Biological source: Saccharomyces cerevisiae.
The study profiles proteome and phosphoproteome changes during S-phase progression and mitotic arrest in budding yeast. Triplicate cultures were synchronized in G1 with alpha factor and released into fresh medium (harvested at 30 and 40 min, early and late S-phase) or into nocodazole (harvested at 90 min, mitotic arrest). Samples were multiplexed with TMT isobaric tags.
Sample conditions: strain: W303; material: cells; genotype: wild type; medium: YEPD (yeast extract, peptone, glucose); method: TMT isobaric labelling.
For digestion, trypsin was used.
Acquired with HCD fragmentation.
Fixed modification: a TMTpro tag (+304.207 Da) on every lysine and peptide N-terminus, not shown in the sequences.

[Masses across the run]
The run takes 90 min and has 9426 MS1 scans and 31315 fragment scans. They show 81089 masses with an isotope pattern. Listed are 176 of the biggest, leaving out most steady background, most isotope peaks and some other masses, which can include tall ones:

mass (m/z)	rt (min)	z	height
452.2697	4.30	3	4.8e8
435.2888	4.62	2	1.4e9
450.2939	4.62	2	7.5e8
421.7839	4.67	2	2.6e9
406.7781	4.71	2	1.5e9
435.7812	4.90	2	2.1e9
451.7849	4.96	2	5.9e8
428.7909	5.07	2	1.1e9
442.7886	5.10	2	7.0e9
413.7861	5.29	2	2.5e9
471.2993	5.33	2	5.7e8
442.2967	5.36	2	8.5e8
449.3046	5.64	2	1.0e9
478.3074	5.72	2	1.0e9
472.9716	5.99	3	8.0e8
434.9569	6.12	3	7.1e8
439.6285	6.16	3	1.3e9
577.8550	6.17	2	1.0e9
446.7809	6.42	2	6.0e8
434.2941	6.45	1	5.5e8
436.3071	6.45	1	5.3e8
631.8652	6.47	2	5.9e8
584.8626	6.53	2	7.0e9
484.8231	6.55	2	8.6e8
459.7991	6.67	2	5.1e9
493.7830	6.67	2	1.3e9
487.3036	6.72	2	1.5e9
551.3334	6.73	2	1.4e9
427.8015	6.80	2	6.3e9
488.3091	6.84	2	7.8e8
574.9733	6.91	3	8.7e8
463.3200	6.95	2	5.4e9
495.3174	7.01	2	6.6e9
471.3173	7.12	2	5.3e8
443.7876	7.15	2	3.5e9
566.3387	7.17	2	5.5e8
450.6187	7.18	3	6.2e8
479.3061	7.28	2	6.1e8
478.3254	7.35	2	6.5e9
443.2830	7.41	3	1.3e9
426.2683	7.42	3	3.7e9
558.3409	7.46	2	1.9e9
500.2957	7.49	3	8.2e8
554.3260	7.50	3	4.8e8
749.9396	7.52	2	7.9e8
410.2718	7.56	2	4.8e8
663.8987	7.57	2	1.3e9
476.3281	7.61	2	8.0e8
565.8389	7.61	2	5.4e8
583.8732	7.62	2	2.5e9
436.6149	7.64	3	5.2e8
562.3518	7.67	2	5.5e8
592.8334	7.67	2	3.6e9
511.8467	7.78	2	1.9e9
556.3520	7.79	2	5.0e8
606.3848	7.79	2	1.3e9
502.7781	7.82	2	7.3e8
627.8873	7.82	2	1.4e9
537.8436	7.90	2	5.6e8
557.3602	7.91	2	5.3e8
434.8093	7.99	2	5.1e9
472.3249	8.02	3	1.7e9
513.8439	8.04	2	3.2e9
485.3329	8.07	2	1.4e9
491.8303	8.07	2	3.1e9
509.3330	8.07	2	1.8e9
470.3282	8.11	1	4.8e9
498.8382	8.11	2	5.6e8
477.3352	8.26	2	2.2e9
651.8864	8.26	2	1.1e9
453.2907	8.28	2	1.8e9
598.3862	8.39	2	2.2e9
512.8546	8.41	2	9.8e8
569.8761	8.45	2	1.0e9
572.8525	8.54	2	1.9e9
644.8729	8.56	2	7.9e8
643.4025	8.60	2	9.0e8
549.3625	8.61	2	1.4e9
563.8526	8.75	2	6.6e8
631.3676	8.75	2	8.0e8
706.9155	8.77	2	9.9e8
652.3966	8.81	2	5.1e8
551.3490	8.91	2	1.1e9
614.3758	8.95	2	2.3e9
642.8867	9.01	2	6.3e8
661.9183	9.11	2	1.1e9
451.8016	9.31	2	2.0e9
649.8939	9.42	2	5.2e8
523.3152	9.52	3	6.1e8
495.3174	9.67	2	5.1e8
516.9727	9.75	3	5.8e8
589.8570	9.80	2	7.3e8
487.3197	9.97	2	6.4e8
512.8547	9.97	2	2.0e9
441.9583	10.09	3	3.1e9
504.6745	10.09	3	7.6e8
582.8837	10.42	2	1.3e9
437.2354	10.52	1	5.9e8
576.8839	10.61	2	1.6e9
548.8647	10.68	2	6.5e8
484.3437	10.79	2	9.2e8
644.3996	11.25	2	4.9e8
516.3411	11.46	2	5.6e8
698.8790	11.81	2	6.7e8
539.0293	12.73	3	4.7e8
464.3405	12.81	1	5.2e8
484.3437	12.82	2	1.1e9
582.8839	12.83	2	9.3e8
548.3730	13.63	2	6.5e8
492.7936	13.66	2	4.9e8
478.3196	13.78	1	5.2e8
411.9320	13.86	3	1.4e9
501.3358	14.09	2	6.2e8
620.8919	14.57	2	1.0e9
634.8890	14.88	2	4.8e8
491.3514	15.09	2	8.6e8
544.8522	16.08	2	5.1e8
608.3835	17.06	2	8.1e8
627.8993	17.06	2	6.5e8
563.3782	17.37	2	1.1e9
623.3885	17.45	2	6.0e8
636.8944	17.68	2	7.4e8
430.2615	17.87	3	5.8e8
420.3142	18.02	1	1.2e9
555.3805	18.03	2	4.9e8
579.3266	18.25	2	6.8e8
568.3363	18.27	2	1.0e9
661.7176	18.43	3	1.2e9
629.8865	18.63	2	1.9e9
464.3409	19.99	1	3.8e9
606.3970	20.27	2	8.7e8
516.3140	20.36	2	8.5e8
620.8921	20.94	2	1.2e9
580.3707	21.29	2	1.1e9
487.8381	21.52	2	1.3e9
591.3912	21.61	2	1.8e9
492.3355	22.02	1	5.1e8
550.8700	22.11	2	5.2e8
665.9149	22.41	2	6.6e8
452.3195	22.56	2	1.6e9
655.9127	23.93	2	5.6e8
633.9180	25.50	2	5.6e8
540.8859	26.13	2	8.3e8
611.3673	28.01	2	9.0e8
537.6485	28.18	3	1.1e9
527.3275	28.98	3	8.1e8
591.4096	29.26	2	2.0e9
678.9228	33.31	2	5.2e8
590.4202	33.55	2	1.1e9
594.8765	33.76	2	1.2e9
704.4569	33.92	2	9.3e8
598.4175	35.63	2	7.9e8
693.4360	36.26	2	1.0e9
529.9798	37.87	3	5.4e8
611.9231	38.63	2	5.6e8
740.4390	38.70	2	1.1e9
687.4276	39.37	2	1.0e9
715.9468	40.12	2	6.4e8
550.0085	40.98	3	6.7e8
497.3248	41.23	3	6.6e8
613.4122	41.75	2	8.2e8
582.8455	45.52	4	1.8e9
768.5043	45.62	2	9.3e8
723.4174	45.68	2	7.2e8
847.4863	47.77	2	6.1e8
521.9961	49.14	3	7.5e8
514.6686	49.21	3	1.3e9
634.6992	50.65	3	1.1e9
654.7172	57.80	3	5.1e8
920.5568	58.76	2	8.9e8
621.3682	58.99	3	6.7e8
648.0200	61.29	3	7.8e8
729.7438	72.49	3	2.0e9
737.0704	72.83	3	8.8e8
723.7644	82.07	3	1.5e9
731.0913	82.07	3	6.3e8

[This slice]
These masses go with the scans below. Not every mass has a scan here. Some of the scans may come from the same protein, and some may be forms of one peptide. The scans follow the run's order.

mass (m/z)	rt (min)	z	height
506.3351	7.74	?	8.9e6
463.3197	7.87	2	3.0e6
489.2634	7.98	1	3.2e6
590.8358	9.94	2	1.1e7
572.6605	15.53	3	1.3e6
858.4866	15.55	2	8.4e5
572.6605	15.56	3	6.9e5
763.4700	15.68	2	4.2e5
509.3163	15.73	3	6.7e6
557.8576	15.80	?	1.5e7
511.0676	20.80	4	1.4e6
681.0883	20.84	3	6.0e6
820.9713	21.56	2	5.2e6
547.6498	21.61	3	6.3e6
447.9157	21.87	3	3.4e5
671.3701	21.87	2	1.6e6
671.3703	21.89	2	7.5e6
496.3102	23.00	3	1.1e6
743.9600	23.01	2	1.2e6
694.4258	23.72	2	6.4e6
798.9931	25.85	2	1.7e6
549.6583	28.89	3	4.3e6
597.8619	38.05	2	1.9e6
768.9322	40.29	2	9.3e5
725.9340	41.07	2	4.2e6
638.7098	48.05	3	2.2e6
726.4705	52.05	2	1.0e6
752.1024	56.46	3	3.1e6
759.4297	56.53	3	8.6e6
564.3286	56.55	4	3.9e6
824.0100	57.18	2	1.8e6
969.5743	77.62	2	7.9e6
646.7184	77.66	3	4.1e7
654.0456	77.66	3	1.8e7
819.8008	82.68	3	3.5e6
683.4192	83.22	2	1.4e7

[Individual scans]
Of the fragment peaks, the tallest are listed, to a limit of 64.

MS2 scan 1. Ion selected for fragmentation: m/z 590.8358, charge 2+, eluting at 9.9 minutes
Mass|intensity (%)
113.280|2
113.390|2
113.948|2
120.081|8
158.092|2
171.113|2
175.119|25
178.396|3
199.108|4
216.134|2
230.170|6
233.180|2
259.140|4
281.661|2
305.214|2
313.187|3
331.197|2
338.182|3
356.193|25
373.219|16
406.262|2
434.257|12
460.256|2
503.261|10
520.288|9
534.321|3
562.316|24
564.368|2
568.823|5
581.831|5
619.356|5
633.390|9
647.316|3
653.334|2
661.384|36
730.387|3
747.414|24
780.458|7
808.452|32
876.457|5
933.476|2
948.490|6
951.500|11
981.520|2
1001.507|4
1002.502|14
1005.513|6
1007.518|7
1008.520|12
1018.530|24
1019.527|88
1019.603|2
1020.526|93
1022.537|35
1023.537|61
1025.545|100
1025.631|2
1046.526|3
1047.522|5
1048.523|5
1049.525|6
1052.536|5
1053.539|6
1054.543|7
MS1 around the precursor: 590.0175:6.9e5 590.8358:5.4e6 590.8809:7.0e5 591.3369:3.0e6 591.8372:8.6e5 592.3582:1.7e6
Hits:
#1 EQVFPTR [very strong]
Marked peaks:
  120.081 F immonium
  158.092 y1-NH3
  175.119 y1
  259.140 y2-NH3
  305.214 cleaved tag
  356.193 y3-NH3
  373.219 y3
  406.262 a1
  434.257 b1
  503.261 y4-NH3
  520.288 y4
  534.321 a2
  562.316 b2
  581.831 prec-H2O 2+
  619.356 y5
  633.390 a3
  661.384 b3
  730.387 y6-NH3
  747.414 y6
  780.458 a4
  808.452 b4

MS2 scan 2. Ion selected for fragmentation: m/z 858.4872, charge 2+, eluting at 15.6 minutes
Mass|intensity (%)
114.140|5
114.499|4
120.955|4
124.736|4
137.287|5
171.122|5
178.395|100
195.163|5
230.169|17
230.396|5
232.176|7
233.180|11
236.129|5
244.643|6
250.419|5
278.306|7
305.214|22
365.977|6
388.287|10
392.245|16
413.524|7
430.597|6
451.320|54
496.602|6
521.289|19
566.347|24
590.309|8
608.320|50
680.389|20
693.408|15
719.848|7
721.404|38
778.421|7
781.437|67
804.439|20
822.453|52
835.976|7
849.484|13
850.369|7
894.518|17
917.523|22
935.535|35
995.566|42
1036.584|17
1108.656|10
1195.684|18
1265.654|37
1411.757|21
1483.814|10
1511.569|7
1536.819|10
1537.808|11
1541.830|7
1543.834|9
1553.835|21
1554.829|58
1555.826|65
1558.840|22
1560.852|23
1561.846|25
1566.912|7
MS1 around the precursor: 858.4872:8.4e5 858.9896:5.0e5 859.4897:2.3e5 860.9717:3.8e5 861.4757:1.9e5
Hits:
#1 SESITITNDK [very strong]
Marked peaks:
  305.214 cleaved tag
  392.245 b1
  451.320 y1
  521.289 b2
  566.347 y2
  590.309 b3-H2O
  608.320 b3
  680.389 y3
  693.408 a4
  721.404 b4
  781.437 y4
  804.439 b5-H2O
  822.453 b5
  849.484 prec-H2O 2+
  894.518 y5
  917.523 b6-H2O
  935.535 b6
  995.566 y6
  1036.584 b7
  1108.656 y7
  1195.684 y8
  1265.654 b9

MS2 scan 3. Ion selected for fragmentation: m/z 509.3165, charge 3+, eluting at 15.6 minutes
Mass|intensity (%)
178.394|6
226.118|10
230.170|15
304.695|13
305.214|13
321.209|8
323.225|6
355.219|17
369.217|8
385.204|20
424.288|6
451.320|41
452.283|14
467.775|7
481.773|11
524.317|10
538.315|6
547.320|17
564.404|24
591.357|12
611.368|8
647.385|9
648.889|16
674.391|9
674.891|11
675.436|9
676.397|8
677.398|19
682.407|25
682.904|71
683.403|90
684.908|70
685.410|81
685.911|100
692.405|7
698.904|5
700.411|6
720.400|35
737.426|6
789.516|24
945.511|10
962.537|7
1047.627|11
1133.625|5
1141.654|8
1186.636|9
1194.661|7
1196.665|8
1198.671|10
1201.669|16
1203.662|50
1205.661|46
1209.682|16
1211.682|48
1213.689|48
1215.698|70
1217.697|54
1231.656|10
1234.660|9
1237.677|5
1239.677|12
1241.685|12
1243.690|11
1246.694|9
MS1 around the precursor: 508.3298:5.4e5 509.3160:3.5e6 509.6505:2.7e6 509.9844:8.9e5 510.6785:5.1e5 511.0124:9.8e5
Hits:
#1 FREPQIK [very strong]
Marked peaks:
  304.695 b2 2+
  305.214 cleaved tag
  369.217 b3 2+
  424.288 a1
  451.320 y1
  452.283 b1
  481.773 b5 2+
  538.315 b6 2+
  564.404 y2
  591.357 b2-NH3
  675.436 y3-NH3
  720.400 b3-NH3
  737.426 b3
  789.516 y4
  945.511 b5-NH3
  962.537 b5

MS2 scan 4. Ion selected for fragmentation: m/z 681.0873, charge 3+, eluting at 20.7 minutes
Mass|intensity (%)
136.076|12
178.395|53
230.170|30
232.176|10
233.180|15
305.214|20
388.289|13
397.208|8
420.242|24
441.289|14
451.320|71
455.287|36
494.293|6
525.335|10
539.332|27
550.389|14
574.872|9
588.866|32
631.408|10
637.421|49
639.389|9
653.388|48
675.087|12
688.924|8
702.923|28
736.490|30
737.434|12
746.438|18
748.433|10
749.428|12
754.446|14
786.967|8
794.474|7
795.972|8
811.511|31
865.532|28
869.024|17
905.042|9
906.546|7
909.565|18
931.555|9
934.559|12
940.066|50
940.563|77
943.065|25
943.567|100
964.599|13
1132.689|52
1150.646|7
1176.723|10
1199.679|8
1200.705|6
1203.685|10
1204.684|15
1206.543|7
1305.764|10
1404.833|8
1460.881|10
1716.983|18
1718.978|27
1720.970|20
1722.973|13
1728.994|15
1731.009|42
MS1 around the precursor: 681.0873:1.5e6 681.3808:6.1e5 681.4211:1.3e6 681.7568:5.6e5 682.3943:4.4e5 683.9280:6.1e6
Hits:
#1 DGKPAVEVSVK [very strong]
Marked peaks:
  305.214 cleaved tag
  397.208 int(PAVE)
  420.242 b1
  451.320 y1
  455.287 b3 2+
  539.332 b5 2+
  550.389 y2
  588.866 b6 2+
  637.421 y3
  653.388 b7 2+
  675.087 prec-H2O 3+
  702.923 b8 2+
  736.490 y4
  737.434 b9-H2O 2+
  746.438 b9 2+
  786.967 b10-H2O 2+
  795.972 b10 2+
  811.511 y10 2+
  865.532 y5
  909.565 b3
  964.599 y6
  1132.689 y8
  1176.723 b6
  1305.764 b7
  1404.833 b8

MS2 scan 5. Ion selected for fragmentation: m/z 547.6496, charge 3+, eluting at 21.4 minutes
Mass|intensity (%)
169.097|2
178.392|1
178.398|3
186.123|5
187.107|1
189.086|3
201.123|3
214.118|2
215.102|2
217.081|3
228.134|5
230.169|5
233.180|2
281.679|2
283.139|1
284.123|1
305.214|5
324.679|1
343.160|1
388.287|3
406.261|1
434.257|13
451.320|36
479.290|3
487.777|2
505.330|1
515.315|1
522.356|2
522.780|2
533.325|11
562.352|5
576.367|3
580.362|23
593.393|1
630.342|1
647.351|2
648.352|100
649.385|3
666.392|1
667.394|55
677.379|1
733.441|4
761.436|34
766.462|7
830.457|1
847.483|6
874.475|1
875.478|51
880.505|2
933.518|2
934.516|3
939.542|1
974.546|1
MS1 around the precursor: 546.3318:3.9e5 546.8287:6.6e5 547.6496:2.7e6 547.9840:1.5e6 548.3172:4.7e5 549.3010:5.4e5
Hits:
#1 EVDINVSEK [very strong]
Marked peaks:
  169.097 int(VS-H2O)
  186.123 int(NV-CO)
  187.107 int(VS)
  189.086 int(SE-CO)
  214.118 int(NV)
  215.102 int(VD)
  217.081 int(SE)
  228.134 int(IN)
  281.679 y2-H2O 2+
  305.214 cleaved tag
  343.160 int(DIN)
  406.261 a1
  434.257 b1
  451.320 y1
  505.330 a2
  515.315 b2-H2O
  533.325 b2
  562.352 y2-H2O
  580.362 y2
  630.342 b3-H2O
  648.352 b3
  649.385 y3-H2O
  667.394 y3
  733.441 a4
  761.436 b4
  766.462 y4
  847.483 a5
  875.478 b5
  880.505 y5
  974.546 b6

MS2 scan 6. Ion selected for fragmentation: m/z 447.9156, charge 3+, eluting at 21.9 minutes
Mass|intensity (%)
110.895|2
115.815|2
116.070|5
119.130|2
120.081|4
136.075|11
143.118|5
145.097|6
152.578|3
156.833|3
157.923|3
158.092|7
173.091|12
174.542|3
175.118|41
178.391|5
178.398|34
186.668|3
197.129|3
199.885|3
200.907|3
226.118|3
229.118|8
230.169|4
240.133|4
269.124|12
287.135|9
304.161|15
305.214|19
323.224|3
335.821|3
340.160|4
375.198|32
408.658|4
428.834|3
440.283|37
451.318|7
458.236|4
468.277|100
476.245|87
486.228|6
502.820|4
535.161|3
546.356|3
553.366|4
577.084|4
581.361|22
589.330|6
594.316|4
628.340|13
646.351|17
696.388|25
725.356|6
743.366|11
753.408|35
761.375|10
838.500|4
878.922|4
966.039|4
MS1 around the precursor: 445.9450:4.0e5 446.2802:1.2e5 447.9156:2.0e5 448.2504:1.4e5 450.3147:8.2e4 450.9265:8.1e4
Hits:
#1 YLDGLTAER [very strong]
Marked peaks:
  136.075 Y immonium
  145.097 int(TA-CO)
  158.092 y1-NH3
  173.091 int(TA)
  175.118 y1
  229.118 int(LD)
  287.135 y2-NH3
  304.161 y2
  305.214 cleaved tag
  375.198 y3
  440.283 a1
  458.236 y4-H2O
  468.277 b1
  476.245 y4
  553.366 a2
  581.361 b2
  589.330 y5
  628.340 y6-H2O
  646.351 y6
  696.388 b3
  743.366 y7-H2O
  753.408 b4
  761.375 y7

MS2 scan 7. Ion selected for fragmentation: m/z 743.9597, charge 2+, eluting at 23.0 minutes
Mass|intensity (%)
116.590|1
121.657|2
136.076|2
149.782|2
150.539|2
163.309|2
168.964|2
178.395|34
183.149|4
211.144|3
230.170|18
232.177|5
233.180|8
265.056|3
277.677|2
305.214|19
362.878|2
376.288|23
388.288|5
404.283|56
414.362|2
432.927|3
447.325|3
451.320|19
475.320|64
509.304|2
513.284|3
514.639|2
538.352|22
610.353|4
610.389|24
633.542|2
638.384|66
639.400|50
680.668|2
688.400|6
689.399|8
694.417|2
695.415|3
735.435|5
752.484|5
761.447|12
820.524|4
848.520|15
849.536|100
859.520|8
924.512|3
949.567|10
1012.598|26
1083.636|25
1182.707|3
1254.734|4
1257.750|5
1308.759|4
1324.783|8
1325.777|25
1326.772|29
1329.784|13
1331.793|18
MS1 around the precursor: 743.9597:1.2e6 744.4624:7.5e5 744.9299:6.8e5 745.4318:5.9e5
Hits:
#1 VAYPITSK [very strong]
Marked peaks:
  136.076 Y immonium
  183.149 int(PI-CO)
  211.144 int(PI)
  305.214 cleaved tag
  376.288 a1
  404.283 b1
  447.325 a2
  451.320 y1
  475.320 b2
  538.352 y2
  610.389 a3
  638.384 b3
  639.400 y3
  735.435 b4
  752.484 y4
  820.524 a5
  848.520 b5
  849.536 y5
  949.567 b6
  1012.598 y6
  1083.636 y7

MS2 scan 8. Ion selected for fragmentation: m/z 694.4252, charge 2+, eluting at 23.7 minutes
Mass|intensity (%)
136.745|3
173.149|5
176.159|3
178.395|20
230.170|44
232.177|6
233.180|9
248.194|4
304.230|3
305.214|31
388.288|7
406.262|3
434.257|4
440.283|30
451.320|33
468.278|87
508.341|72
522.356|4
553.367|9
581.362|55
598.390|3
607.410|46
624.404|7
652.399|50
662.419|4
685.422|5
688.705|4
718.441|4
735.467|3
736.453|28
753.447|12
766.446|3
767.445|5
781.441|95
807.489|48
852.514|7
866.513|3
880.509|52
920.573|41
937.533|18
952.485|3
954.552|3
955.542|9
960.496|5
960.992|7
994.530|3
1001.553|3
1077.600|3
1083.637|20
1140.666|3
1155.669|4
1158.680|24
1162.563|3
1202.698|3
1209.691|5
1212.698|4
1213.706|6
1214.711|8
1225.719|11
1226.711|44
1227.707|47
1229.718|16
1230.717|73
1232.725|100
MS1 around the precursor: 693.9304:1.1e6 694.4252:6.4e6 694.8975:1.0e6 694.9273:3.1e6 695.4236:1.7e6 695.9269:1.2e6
Hits:
#1 YLAEVGK [very strong]
Marked peaks:
  305.214 cleaved tag
  440.283 a1
  451.320 y1
  468.278 b1
  508.341 y2
  553.367 a2
  581.362 b2
  607.410 y3
  624.404 a3
  652.399 b3
  685.422 prec-H2O 2+
  718.441 y4-H2O
  736.453 y4
  753.447 a4
  781.441 b4
  807.489 y5
  852.514 a5
  880.509 b5
  920.573 y6
  937.533 b6

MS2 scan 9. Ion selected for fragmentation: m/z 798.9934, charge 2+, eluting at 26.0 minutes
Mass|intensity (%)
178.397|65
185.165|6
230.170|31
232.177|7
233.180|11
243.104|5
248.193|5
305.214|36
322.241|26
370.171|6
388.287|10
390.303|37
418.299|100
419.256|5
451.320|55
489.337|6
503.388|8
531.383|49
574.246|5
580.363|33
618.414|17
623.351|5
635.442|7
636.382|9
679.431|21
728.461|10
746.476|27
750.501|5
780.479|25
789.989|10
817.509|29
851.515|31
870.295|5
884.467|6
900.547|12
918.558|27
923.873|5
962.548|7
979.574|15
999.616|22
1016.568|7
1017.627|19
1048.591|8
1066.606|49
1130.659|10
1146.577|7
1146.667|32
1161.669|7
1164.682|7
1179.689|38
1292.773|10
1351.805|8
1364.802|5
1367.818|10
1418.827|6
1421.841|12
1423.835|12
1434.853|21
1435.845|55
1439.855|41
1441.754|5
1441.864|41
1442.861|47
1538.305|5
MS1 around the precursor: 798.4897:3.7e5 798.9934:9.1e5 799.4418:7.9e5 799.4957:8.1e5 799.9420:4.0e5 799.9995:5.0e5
Hits:
#1 LISQATVEK [very strong]
Marked peaks:
  305.214 cleaved tag
  390.303 a1
  418.299 b1
  451.320 y1
  503.388 a2
  531.383 b2
  580.363 y2
  618.414 b3
  679.431 y3
  728.461 b4-H2O
  746.476 b4
  780.479 y4
  789.989 prec-H2O 2+
  817.509 b5
  851.515 y5
  900.547 b6-H2O
  918.558 b6
  962.548 y6-NH3
  979.574 y6
  999.616 b7-H2O
  1017.627 b7
  1048.591 y7-H2O
  1066.606 y7
  1146.667 b8
  1179.689 y8

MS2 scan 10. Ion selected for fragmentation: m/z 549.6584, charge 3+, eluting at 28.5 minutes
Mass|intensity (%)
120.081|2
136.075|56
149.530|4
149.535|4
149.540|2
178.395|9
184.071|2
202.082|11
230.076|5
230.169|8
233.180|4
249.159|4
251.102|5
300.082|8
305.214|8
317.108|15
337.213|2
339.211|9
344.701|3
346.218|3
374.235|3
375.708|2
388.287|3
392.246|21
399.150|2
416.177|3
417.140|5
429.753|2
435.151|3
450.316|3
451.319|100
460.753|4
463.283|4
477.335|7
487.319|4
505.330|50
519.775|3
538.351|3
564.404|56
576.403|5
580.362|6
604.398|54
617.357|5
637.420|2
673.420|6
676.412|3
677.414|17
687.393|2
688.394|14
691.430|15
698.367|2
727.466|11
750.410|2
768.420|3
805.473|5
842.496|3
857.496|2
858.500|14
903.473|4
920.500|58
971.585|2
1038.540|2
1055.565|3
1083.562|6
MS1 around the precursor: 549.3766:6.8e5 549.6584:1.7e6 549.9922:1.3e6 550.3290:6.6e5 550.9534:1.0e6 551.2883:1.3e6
Hits:
#1 SIVSNDYLK [very strong]
Marked peaks:
  136.075 Y immonium
  184.071 int(SN-H2O)
  202.082 int(SN)
  230.076 int(ND)
  305.214 cleaved tag
  317.108 int(SND)
  392.246 b1
  416.177 int(VSND)
  451.319 y1
  477.335 a2
  487.319 b2-H2O
  505.330 b2
  564.404 y2
  576.403 a3
  604.398 b3
  673.420 b4-H2O
  691.430 b4
  727.466 y3
  805.473 b5
  842.496 y4
  903.473 b6-NH3
  920.500 b6
  1055.565 a7
  1083.562 b7

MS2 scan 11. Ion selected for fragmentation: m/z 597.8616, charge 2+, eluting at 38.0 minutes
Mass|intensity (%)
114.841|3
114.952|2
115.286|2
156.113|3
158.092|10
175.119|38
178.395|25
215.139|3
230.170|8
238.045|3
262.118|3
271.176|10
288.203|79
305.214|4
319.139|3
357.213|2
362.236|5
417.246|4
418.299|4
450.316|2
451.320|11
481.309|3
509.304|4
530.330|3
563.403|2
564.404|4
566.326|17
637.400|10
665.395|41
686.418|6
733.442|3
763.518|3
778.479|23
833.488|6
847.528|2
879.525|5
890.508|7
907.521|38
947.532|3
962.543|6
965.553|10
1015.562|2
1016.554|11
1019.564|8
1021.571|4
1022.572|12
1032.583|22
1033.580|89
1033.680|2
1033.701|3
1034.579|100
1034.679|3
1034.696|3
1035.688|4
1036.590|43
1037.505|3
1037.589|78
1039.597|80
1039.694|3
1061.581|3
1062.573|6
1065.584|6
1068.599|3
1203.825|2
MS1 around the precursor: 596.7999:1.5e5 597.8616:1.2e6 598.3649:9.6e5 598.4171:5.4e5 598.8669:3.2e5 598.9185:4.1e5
Hits:
#1 GFGVIELR [very strong]
Marked peaks:
  158.092 y1-NH3
  175.119 y1
  271.176 y2-NH3
  288.203 y2
  305.214 cleaved tag
  362.236 b1
  417.246 y3
  481.309 a2
  509.304 b2
  530.330 y4
  566.326 b3
  637.400 a4
  665.395 b4
  686.418 y6
  778.479 b5
  833.488 y7
  879.525 a6
  907.521 b6

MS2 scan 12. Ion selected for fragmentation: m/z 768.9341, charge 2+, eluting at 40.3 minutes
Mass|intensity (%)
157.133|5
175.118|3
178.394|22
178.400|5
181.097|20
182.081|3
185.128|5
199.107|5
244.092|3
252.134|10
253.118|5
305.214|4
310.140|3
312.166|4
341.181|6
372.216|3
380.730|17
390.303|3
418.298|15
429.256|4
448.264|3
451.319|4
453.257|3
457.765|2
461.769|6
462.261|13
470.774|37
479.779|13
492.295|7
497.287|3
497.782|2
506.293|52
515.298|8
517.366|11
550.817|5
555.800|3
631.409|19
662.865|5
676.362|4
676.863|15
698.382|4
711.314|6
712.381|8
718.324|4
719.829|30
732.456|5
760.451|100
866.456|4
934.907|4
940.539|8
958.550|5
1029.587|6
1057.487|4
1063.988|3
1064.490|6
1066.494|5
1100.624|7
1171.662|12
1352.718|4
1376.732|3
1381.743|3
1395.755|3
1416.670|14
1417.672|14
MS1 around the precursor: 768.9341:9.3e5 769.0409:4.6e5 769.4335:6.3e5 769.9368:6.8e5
Hits:
#1 IVNEPTAAAIAY [very strong]
Marked peaks:
  182.081 y1
  253.118 y2
  305.214 cleaved tag
  341.181 int(PTAA)
  390.303 a1
  418.298 b1
  517.366 b2
  631.409 b3
  732.456 a4
  760.451 b4
  940.539 b6-H2O
  958.550 b6
  1029.587 b7
  1100.624 b8
  1171.662 b9

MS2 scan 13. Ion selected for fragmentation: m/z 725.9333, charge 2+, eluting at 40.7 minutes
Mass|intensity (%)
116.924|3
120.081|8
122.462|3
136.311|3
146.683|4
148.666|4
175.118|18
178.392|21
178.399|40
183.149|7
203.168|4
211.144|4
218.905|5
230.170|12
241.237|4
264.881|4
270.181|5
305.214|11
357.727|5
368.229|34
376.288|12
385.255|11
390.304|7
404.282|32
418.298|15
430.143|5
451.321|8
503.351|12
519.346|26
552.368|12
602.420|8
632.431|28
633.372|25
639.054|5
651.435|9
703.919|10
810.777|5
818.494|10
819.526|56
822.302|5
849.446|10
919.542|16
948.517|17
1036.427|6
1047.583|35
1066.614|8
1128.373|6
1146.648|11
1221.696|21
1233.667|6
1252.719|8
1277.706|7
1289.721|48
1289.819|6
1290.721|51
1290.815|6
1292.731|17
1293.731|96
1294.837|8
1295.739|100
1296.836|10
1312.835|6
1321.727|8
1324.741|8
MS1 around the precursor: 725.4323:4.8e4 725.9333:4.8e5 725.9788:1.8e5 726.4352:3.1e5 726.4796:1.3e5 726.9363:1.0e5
Hits:
#1 VVVSETFPLR [very strong]
Marked peaks:
  120.081 F immonium
  175.118 y1
  305.214 cleaved tag
  368.229 y3-NH3
  376.288 a1
  385.255 y3
  404.282 b1
  503.351 b2
  602.420 b3
  633.372 y5
  818.494 b5
  849.446 y7
  919.542 b6
  948.517 y8
  1047.583 y9
  1066.614 b7

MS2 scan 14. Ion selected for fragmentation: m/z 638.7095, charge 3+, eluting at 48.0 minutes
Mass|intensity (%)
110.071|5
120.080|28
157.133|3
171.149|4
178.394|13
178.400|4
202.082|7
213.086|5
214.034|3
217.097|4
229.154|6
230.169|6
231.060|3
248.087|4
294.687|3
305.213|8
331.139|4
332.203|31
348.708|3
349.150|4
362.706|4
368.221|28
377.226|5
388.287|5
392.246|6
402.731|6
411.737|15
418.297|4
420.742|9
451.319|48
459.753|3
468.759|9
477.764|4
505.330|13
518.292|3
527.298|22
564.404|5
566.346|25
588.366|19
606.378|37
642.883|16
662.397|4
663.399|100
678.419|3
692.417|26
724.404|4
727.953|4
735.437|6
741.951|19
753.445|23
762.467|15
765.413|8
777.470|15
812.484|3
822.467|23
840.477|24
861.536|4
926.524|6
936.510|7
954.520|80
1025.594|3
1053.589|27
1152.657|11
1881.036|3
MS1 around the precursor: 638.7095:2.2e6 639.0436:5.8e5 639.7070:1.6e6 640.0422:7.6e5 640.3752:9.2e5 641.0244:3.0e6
Hits:
#1 SLTFSNVVVPDK [very strong]
Marked peaks:
  120.080 F immonium
  202.082 int(SN)
  213.086 int(PD)
  305.213 cleaved tag
  331.139 int(FSN-H2O)
  332.203 y3 2+
  349.150 int(FSN)
  392.246 b1
  451.319 y1
  505.330 b2
  566.346 y2
  588.366 b3-H2O
  606.378 b3
  663.399 y3
  735.437 b4-H2O
  753.445 b4
  762.467 y4
  812.484 a5
  822.467 b5-H2O
  840.477 b5
  861.536 y5
  926.524 a6
  936.510 b6-H2O
  954.520 b6
  1025.594 a7
  1053.589 b7
  1152.657 b8

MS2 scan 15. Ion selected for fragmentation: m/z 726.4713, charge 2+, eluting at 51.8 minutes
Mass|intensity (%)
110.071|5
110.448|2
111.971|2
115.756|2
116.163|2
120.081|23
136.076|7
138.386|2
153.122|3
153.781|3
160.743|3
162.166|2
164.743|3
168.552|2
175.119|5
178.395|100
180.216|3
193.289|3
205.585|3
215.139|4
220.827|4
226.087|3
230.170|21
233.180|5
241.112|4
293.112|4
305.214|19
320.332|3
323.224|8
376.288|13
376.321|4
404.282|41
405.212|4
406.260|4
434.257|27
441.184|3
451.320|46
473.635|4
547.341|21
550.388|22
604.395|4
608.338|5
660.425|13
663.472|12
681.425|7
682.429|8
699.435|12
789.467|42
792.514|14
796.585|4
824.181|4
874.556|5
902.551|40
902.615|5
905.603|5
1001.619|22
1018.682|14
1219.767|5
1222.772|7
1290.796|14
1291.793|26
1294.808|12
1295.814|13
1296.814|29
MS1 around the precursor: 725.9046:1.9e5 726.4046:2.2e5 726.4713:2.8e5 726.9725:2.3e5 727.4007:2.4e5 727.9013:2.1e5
Hits:
#1 EIIELVK [very strong]
Marked peaks:
  305.214 cleaved tag
  406.260 a1
  434.257 b1
  451.320 y1
  547.341 b2
  550.388 y2
  660.425 b3
  663.472 y3
  789.467 b4
  792.514 y4
  874.556 a5
  902.551 b5
  905.603 y5
  1001.619 b6
  1018.682 y6

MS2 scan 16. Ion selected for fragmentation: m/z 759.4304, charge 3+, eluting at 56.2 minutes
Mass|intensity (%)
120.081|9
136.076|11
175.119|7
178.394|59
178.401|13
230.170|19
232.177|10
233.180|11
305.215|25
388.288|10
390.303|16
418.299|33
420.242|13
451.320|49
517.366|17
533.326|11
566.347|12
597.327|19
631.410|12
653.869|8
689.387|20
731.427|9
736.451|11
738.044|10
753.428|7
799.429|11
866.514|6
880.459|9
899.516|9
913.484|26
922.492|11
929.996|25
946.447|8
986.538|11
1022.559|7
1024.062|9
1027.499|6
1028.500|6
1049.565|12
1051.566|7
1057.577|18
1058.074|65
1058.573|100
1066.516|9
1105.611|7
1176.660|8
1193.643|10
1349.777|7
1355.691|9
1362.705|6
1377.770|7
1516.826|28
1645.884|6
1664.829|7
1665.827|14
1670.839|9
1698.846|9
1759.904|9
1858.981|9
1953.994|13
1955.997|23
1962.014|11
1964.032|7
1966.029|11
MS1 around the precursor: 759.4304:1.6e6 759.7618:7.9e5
Relative to scan 12, this peptide measures about 739.42 Da heavier. Shared peaks include scan 12's b1, b2 and b3.
Hits:
#1 IVNEPTAAAIAYGLDK, carrying a sodium ion in place of a proton (+21.982 Da) at an undetermined site [strong]
Marked peaks:
  136.076 Y immonium
  305.215 cleaved tag
  390.303 a1
  418.299 b1
  451.320 y1
  517.366 b2
  566.347 y2
  631.410 b3
  736.451 y4
  753.428 prec-H2O 3+
  880.459 y14 2+
  899.516 y5
  929.996 y15 2+
  1051.566 b7
  1193.643 b9
  1349.777 a11
  1377.770 b11
  1645.884 y13
  1759.904 y14
  1858.981 y15

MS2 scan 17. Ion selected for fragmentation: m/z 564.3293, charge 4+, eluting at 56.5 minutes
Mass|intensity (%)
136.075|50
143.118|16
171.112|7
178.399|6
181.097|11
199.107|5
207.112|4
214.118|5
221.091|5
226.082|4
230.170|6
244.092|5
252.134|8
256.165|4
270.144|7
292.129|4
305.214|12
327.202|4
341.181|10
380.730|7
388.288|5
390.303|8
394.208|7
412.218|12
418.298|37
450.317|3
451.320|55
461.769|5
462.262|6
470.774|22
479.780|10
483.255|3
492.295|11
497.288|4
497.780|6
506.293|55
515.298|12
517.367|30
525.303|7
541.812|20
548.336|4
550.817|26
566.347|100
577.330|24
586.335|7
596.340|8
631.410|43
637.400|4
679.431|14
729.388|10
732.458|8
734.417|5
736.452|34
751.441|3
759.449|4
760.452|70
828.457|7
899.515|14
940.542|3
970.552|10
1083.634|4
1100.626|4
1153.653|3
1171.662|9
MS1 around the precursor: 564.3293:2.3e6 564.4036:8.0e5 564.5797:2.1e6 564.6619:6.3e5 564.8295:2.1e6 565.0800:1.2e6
Against scan 16, this peptide measures about 21.98 Da lighter. Shared peaks include scan 16's b1, b2, b3, y1, y2, y4 and y5. Shifted by that mass: scan 16's b9 to 1171.662.
Hits:
#1 IVNEPTAAAIAYGLDK [very strong]
Marked peaks:
  136.075 Y immonium
  143.118 int(GL-CO)
  171.112 int(GL)
  181.097 int(PT-H2O)
  199.107 int(PT)
  214.118 int(VN)
  221.091 int(YG)
  226.082 int(NE-H2O)
  244.092 int(NE)
  252.134 int(PTA-H2O)
  256.165 int(AAI)
  270.144 int(PTA)
  292.129 int(AYG)
  305.214 cleaved tag
  327.202 int(AAAI)
  341.181 int(PTAA)
  390.303 a1
  412.218 int(PTAAA)
  418.298 b1
  451.320 y1
  517.367 b2
  525.303 int(PTAAAI)
  548.336 y2-H2O
  566.347 y2
  631.410 b3
  679.431 y3
  732.458 a4
  736.452 y4
  760.452 b4
  899.515 y5
  940.542 b6-H2O
  970.552 y6
  1083.634 y7
  1100.626 b8
  1153.653 b9-H2O
  1171.662 b9

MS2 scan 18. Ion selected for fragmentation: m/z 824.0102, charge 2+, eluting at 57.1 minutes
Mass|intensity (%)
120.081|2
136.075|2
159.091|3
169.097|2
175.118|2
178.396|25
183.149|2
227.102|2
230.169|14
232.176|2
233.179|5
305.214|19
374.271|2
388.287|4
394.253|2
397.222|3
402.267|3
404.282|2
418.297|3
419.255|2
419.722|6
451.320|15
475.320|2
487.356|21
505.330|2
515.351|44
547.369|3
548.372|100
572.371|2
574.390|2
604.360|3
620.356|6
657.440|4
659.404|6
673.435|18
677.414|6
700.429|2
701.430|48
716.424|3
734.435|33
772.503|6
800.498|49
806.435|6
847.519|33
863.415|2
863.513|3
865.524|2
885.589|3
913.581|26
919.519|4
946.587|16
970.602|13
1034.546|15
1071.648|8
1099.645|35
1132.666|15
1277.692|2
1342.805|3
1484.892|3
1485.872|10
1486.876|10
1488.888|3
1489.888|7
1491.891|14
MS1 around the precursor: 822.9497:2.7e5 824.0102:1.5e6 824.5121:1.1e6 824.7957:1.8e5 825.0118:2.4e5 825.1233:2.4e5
Hits:
#1 PIWVLGEPK [very strong]
Marked peaks:
  159.091 W immonium
  227.102 int(EP)
  305.214 cleaved tag
  374.271 a1
  402.267 b1
  451.320 y1
  487.356 a2
  515.351 b2
  548.372 y2
  659.404 y3-H2O
  673.435 a3
  677.414 y3
  701.430 b3
  716.424 y4-H2O
  734.435 y4
  772.503 a4
  800.498 b4
  847.519 y5
  885.589 a5
  913.581 b5
  946.587 y6
  970.602 b6
  1071.648 a7
  1099.645 b7
  1132.666 y7

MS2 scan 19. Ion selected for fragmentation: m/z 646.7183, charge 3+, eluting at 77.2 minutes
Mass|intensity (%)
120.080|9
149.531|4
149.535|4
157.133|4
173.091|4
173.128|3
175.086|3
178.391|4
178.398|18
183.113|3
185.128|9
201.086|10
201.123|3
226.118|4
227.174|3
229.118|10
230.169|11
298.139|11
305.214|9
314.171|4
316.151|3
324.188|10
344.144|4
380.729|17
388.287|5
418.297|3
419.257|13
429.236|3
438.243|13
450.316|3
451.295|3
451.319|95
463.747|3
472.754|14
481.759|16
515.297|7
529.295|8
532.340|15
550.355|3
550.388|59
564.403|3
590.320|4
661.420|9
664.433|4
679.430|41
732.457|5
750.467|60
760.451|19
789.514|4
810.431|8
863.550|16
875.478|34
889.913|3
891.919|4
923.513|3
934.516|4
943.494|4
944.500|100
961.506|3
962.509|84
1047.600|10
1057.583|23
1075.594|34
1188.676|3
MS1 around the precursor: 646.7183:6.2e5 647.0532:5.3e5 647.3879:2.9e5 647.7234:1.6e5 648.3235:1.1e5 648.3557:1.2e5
Hits:
#1 NLDLDSIIAEVK [very strong]
Marked peaks:
  157.133 int(IA-CO)
  173.091 int(AE-CO)
  173.128 int(SI-CO)
  183.113 int(SI-H2O)
  185.128 int(IA)
  201.086 int(AE)
  201.123 int(SI)
  227.174 int(II)
  229.118 int(LD)
  298.139 int(LDS-H2O)
  305.214 cleaved tag
  314.171 int(IAE)
  316.151 int(LDS)
  344.144 int(DLD)
  419.257 b1
  429.236 int(LDSI)
  451.319 y1
  532.340 b2
  550.388 y2
  661.420 y3-H2O
  679.430 y3
  732.457 y4-H2O
  750.467 y4
  760.451 b4
  863.550 y5
  875.478 b5
  934.516 a6
  944.500 b6-H2O
  962.509 b6
  1047.600 a7
  1057.583 b7-H2O
  1075.594 b7
  1188.676 b8

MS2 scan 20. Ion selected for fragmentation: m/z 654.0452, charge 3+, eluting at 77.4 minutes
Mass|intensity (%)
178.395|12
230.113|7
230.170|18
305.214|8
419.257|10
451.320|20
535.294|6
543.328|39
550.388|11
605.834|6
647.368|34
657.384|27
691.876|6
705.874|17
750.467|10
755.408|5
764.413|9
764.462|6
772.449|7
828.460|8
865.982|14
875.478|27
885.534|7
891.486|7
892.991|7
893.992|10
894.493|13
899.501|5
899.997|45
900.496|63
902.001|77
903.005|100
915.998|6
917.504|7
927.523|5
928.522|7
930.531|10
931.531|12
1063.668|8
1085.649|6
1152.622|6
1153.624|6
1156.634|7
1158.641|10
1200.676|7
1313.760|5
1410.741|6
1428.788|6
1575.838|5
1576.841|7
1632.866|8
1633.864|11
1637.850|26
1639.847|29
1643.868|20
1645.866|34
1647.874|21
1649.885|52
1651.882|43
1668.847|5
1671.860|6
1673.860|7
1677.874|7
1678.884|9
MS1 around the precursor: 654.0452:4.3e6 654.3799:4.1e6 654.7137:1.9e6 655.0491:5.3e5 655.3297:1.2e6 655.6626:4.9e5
Hits: unassigned

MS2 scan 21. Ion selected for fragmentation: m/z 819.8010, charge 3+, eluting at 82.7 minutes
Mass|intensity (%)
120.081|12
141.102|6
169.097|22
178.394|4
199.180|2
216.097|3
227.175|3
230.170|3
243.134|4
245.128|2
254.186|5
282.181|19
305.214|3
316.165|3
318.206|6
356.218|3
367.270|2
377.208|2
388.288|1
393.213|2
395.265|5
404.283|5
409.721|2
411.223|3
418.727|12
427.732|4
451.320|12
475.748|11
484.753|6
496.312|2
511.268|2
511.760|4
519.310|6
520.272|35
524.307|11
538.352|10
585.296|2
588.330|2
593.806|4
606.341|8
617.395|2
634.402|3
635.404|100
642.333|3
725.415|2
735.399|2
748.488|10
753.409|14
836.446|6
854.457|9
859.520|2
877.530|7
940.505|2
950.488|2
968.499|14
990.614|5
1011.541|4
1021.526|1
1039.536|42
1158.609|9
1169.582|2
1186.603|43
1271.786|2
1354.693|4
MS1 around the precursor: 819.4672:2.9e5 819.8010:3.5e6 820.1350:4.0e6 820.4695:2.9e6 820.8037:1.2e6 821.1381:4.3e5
Hits:
#1 VDSFTNAFPAILEIPSK [very strong]
Marked peaks:
  120.081 F immonium
  141.102 int(PA-CO)
  169.097 int(PA)
  199.180 int(IL-CO)
  216.097 int(TN)
  227.175 int(IL)
  243.134 int(LE)
  245.128 int(FP)
  282.181 int(PAI)
  305.214 cleaved tag
  316.165 int(AFP)
  318.206 y3 2+
  356.218 int(ILE)
  395.265 int(PAIL)
  404.283 b1
  451.320 y1
  519.310 b2
  524.307 int(PAILE)
  538.352 y2
  588.330 b3-H2O
  606.341 b3
  617.395 y3-H2O
  635.404 y3
  725.415 a4
  735.399 b4-H2O
  748.488 y4
  753.409 b4
  836.446 b5-H2O
  854.457 b5
  859.520 y5-H2O
  877.530 y5
  940.505 a6
  950.488 b6-H2O
  968.499 b6
  990.614 y6
  1011.541 a7
  1021.526 b7-H2O
  1039.536 b7
  1158.609 a8
  1169.582 b8-NH3
  1186.603 b8
  1271.786 y9
  1354.693 b10

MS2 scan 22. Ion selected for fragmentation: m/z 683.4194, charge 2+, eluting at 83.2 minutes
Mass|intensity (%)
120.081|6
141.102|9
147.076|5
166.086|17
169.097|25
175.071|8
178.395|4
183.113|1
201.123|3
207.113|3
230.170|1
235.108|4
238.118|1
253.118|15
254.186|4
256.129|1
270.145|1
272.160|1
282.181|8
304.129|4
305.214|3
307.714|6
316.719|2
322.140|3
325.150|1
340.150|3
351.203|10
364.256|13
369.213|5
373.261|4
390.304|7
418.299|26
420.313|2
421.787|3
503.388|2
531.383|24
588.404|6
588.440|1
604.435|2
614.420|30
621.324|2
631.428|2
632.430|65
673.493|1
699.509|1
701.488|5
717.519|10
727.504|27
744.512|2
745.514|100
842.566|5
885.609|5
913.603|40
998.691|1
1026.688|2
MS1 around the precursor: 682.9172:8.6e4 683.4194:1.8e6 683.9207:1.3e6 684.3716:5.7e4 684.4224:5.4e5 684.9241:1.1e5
Hits:
#1 LITLPAISSF [very strong]
Marked peaks:
  120.081 F immonium
  141.102 int(PA-CO)
  147.076 int(SS-CO)
  166.086 y1
  169.097 int(PA)
  175.071 int(SS)
  183.113 int(IS-H2O)
  201.123 int(IS)
  235.108 y2-H2O
  253.118 y2
  272.160 int(AIS)
  282.181 int(LPA)
  305.214 cleaved tag
  322.140 y3-H2O
  340.150 y3
  369.213 int(PAIS)
  390.304 a1
  418.299 b1
  503.388 a2
  531.383 b2
  604.435 a3
  614.420 b3-H2O
  621.324 y6
  632.430 b3
  717.519 a4
  727.504 b4-H2O
  745.514 b4
  842.566 b5
  885.609 a6
  913.603 b6
  998.691 a7
  1026.688 b7

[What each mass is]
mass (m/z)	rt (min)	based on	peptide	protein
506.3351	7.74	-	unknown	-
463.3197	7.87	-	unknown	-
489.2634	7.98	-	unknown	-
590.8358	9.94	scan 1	EQVFPTR	VMA8
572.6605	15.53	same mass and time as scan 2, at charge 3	SESITITNDK	KAR2
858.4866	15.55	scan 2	SESITITNDK	KAR2
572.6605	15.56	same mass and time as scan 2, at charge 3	SESITITNDK	KAR2
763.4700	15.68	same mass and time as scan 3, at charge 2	FREPQIK	MRP20
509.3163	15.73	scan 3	FREPQIK	MRP20
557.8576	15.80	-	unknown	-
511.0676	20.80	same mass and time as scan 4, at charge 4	DGKPAVEVSVK	KAR2
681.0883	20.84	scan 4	DGKPAVEVSVK	KAR2
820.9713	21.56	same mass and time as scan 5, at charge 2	EVDINVSEK	MRP20
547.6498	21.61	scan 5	EVDINVSEK	MRP20
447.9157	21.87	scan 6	YLDGLTAER	KRT2 of Homo sapiens (or a close relative), a contaminant
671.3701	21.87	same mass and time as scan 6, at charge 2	YLDGLTAER	KRT2 of Homo sapiens (or a close relative), a contaminant
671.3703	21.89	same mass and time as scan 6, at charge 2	YLDGLTAER	KRT2 of Homo sapiens (or a close relative), a contaminant
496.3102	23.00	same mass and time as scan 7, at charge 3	VAYPITSK	KAR2
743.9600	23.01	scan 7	VAYPITSK	KAR2
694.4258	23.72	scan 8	YLAEVGK	HXT6 (or a close relative)
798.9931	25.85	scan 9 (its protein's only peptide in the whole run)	LISQATVEK	IES5 (rests on one peptide)
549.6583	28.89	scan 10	SIVSNDYLK	PST1
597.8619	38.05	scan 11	GFGVIELR	TRL1
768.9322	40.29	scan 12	IVNEPTAAAIAY	KAR2
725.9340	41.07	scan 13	VVVSETFPLR	HXT6 (or a close relative)
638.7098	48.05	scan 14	SLTFSNVVVPDK	WTM1
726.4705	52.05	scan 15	EIIELVK	TRL1
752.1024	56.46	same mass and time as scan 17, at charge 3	IVNEPTAAAIAYGLDK	KAR2
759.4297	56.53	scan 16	IVNEPTAAAIAYGLDK + a sodium ion in place of a proton (+21.982 Da) (site open)	KAR2
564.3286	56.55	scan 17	IVNEPTAAAIAYGLDK	KAR2
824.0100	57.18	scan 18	PIWVLGEPK	WTM1
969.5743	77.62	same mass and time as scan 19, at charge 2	NLDLDSIIAEVK	KRT2 of Homo sapiens (or a close relative), a contaminant
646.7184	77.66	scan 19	NLDLDSIIAEVK	KRT2 of Homo sapiens (or a close relative), a contaminant
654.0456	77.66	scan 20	unknown	-
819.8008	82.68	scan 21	VDSFTNAFPAILEIPSK	VMA7
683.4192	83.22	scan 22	LITLPAISSF	PST1

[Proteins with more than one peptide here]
- Scans 2, 4, 7, 12, 16 and 17: 5 peptides of Endoplasmic reticulum chaperone BiP (KAR2, P16474). These scans cover residues 144-154, 218-233, 541-550 and 645-652 of its 682 residues.
- Scans 3 and 5: 2 peptides of Large ribosomal subunit protein uL23m (MRP20, P32387). These scans cover residues 53-61 and 152-158 of its 263 residues.
- Scans 6 and 19: 2 peptides of Keratin, type II cytoskeletal 2 epidermal (KRT2, P35908, Homo sapiens), a common contaminant. These scans cover residues 239-247 and 342-353 of its 639 residues.
- Scans 8 and 13: 2 peptides of High-affinity hexose transporter HXT6 (HXT6, P39003). These scans cover residues 262-268 and 450-459 of its 570 residues. Each could also come from a close relative.
- Scans 10 and 22: 2 peptides of Cell wall mannoprotein PST1 (PST1, Q12355). These scans cover residues 126-135 and 254-262 of its 444 residues.
- Scans 11 and 15: 2 peptides of tRNA ligase (TRL1, P09880). These scans cover residues 345-352 and 640-646 of its 827 residues.
- Scans 14 and 18: 2 peptides of Transcriptional modulator WTM1 (WTM1, Q12363). These scans cover residues 37-48 and 257-265 of its 437 residues.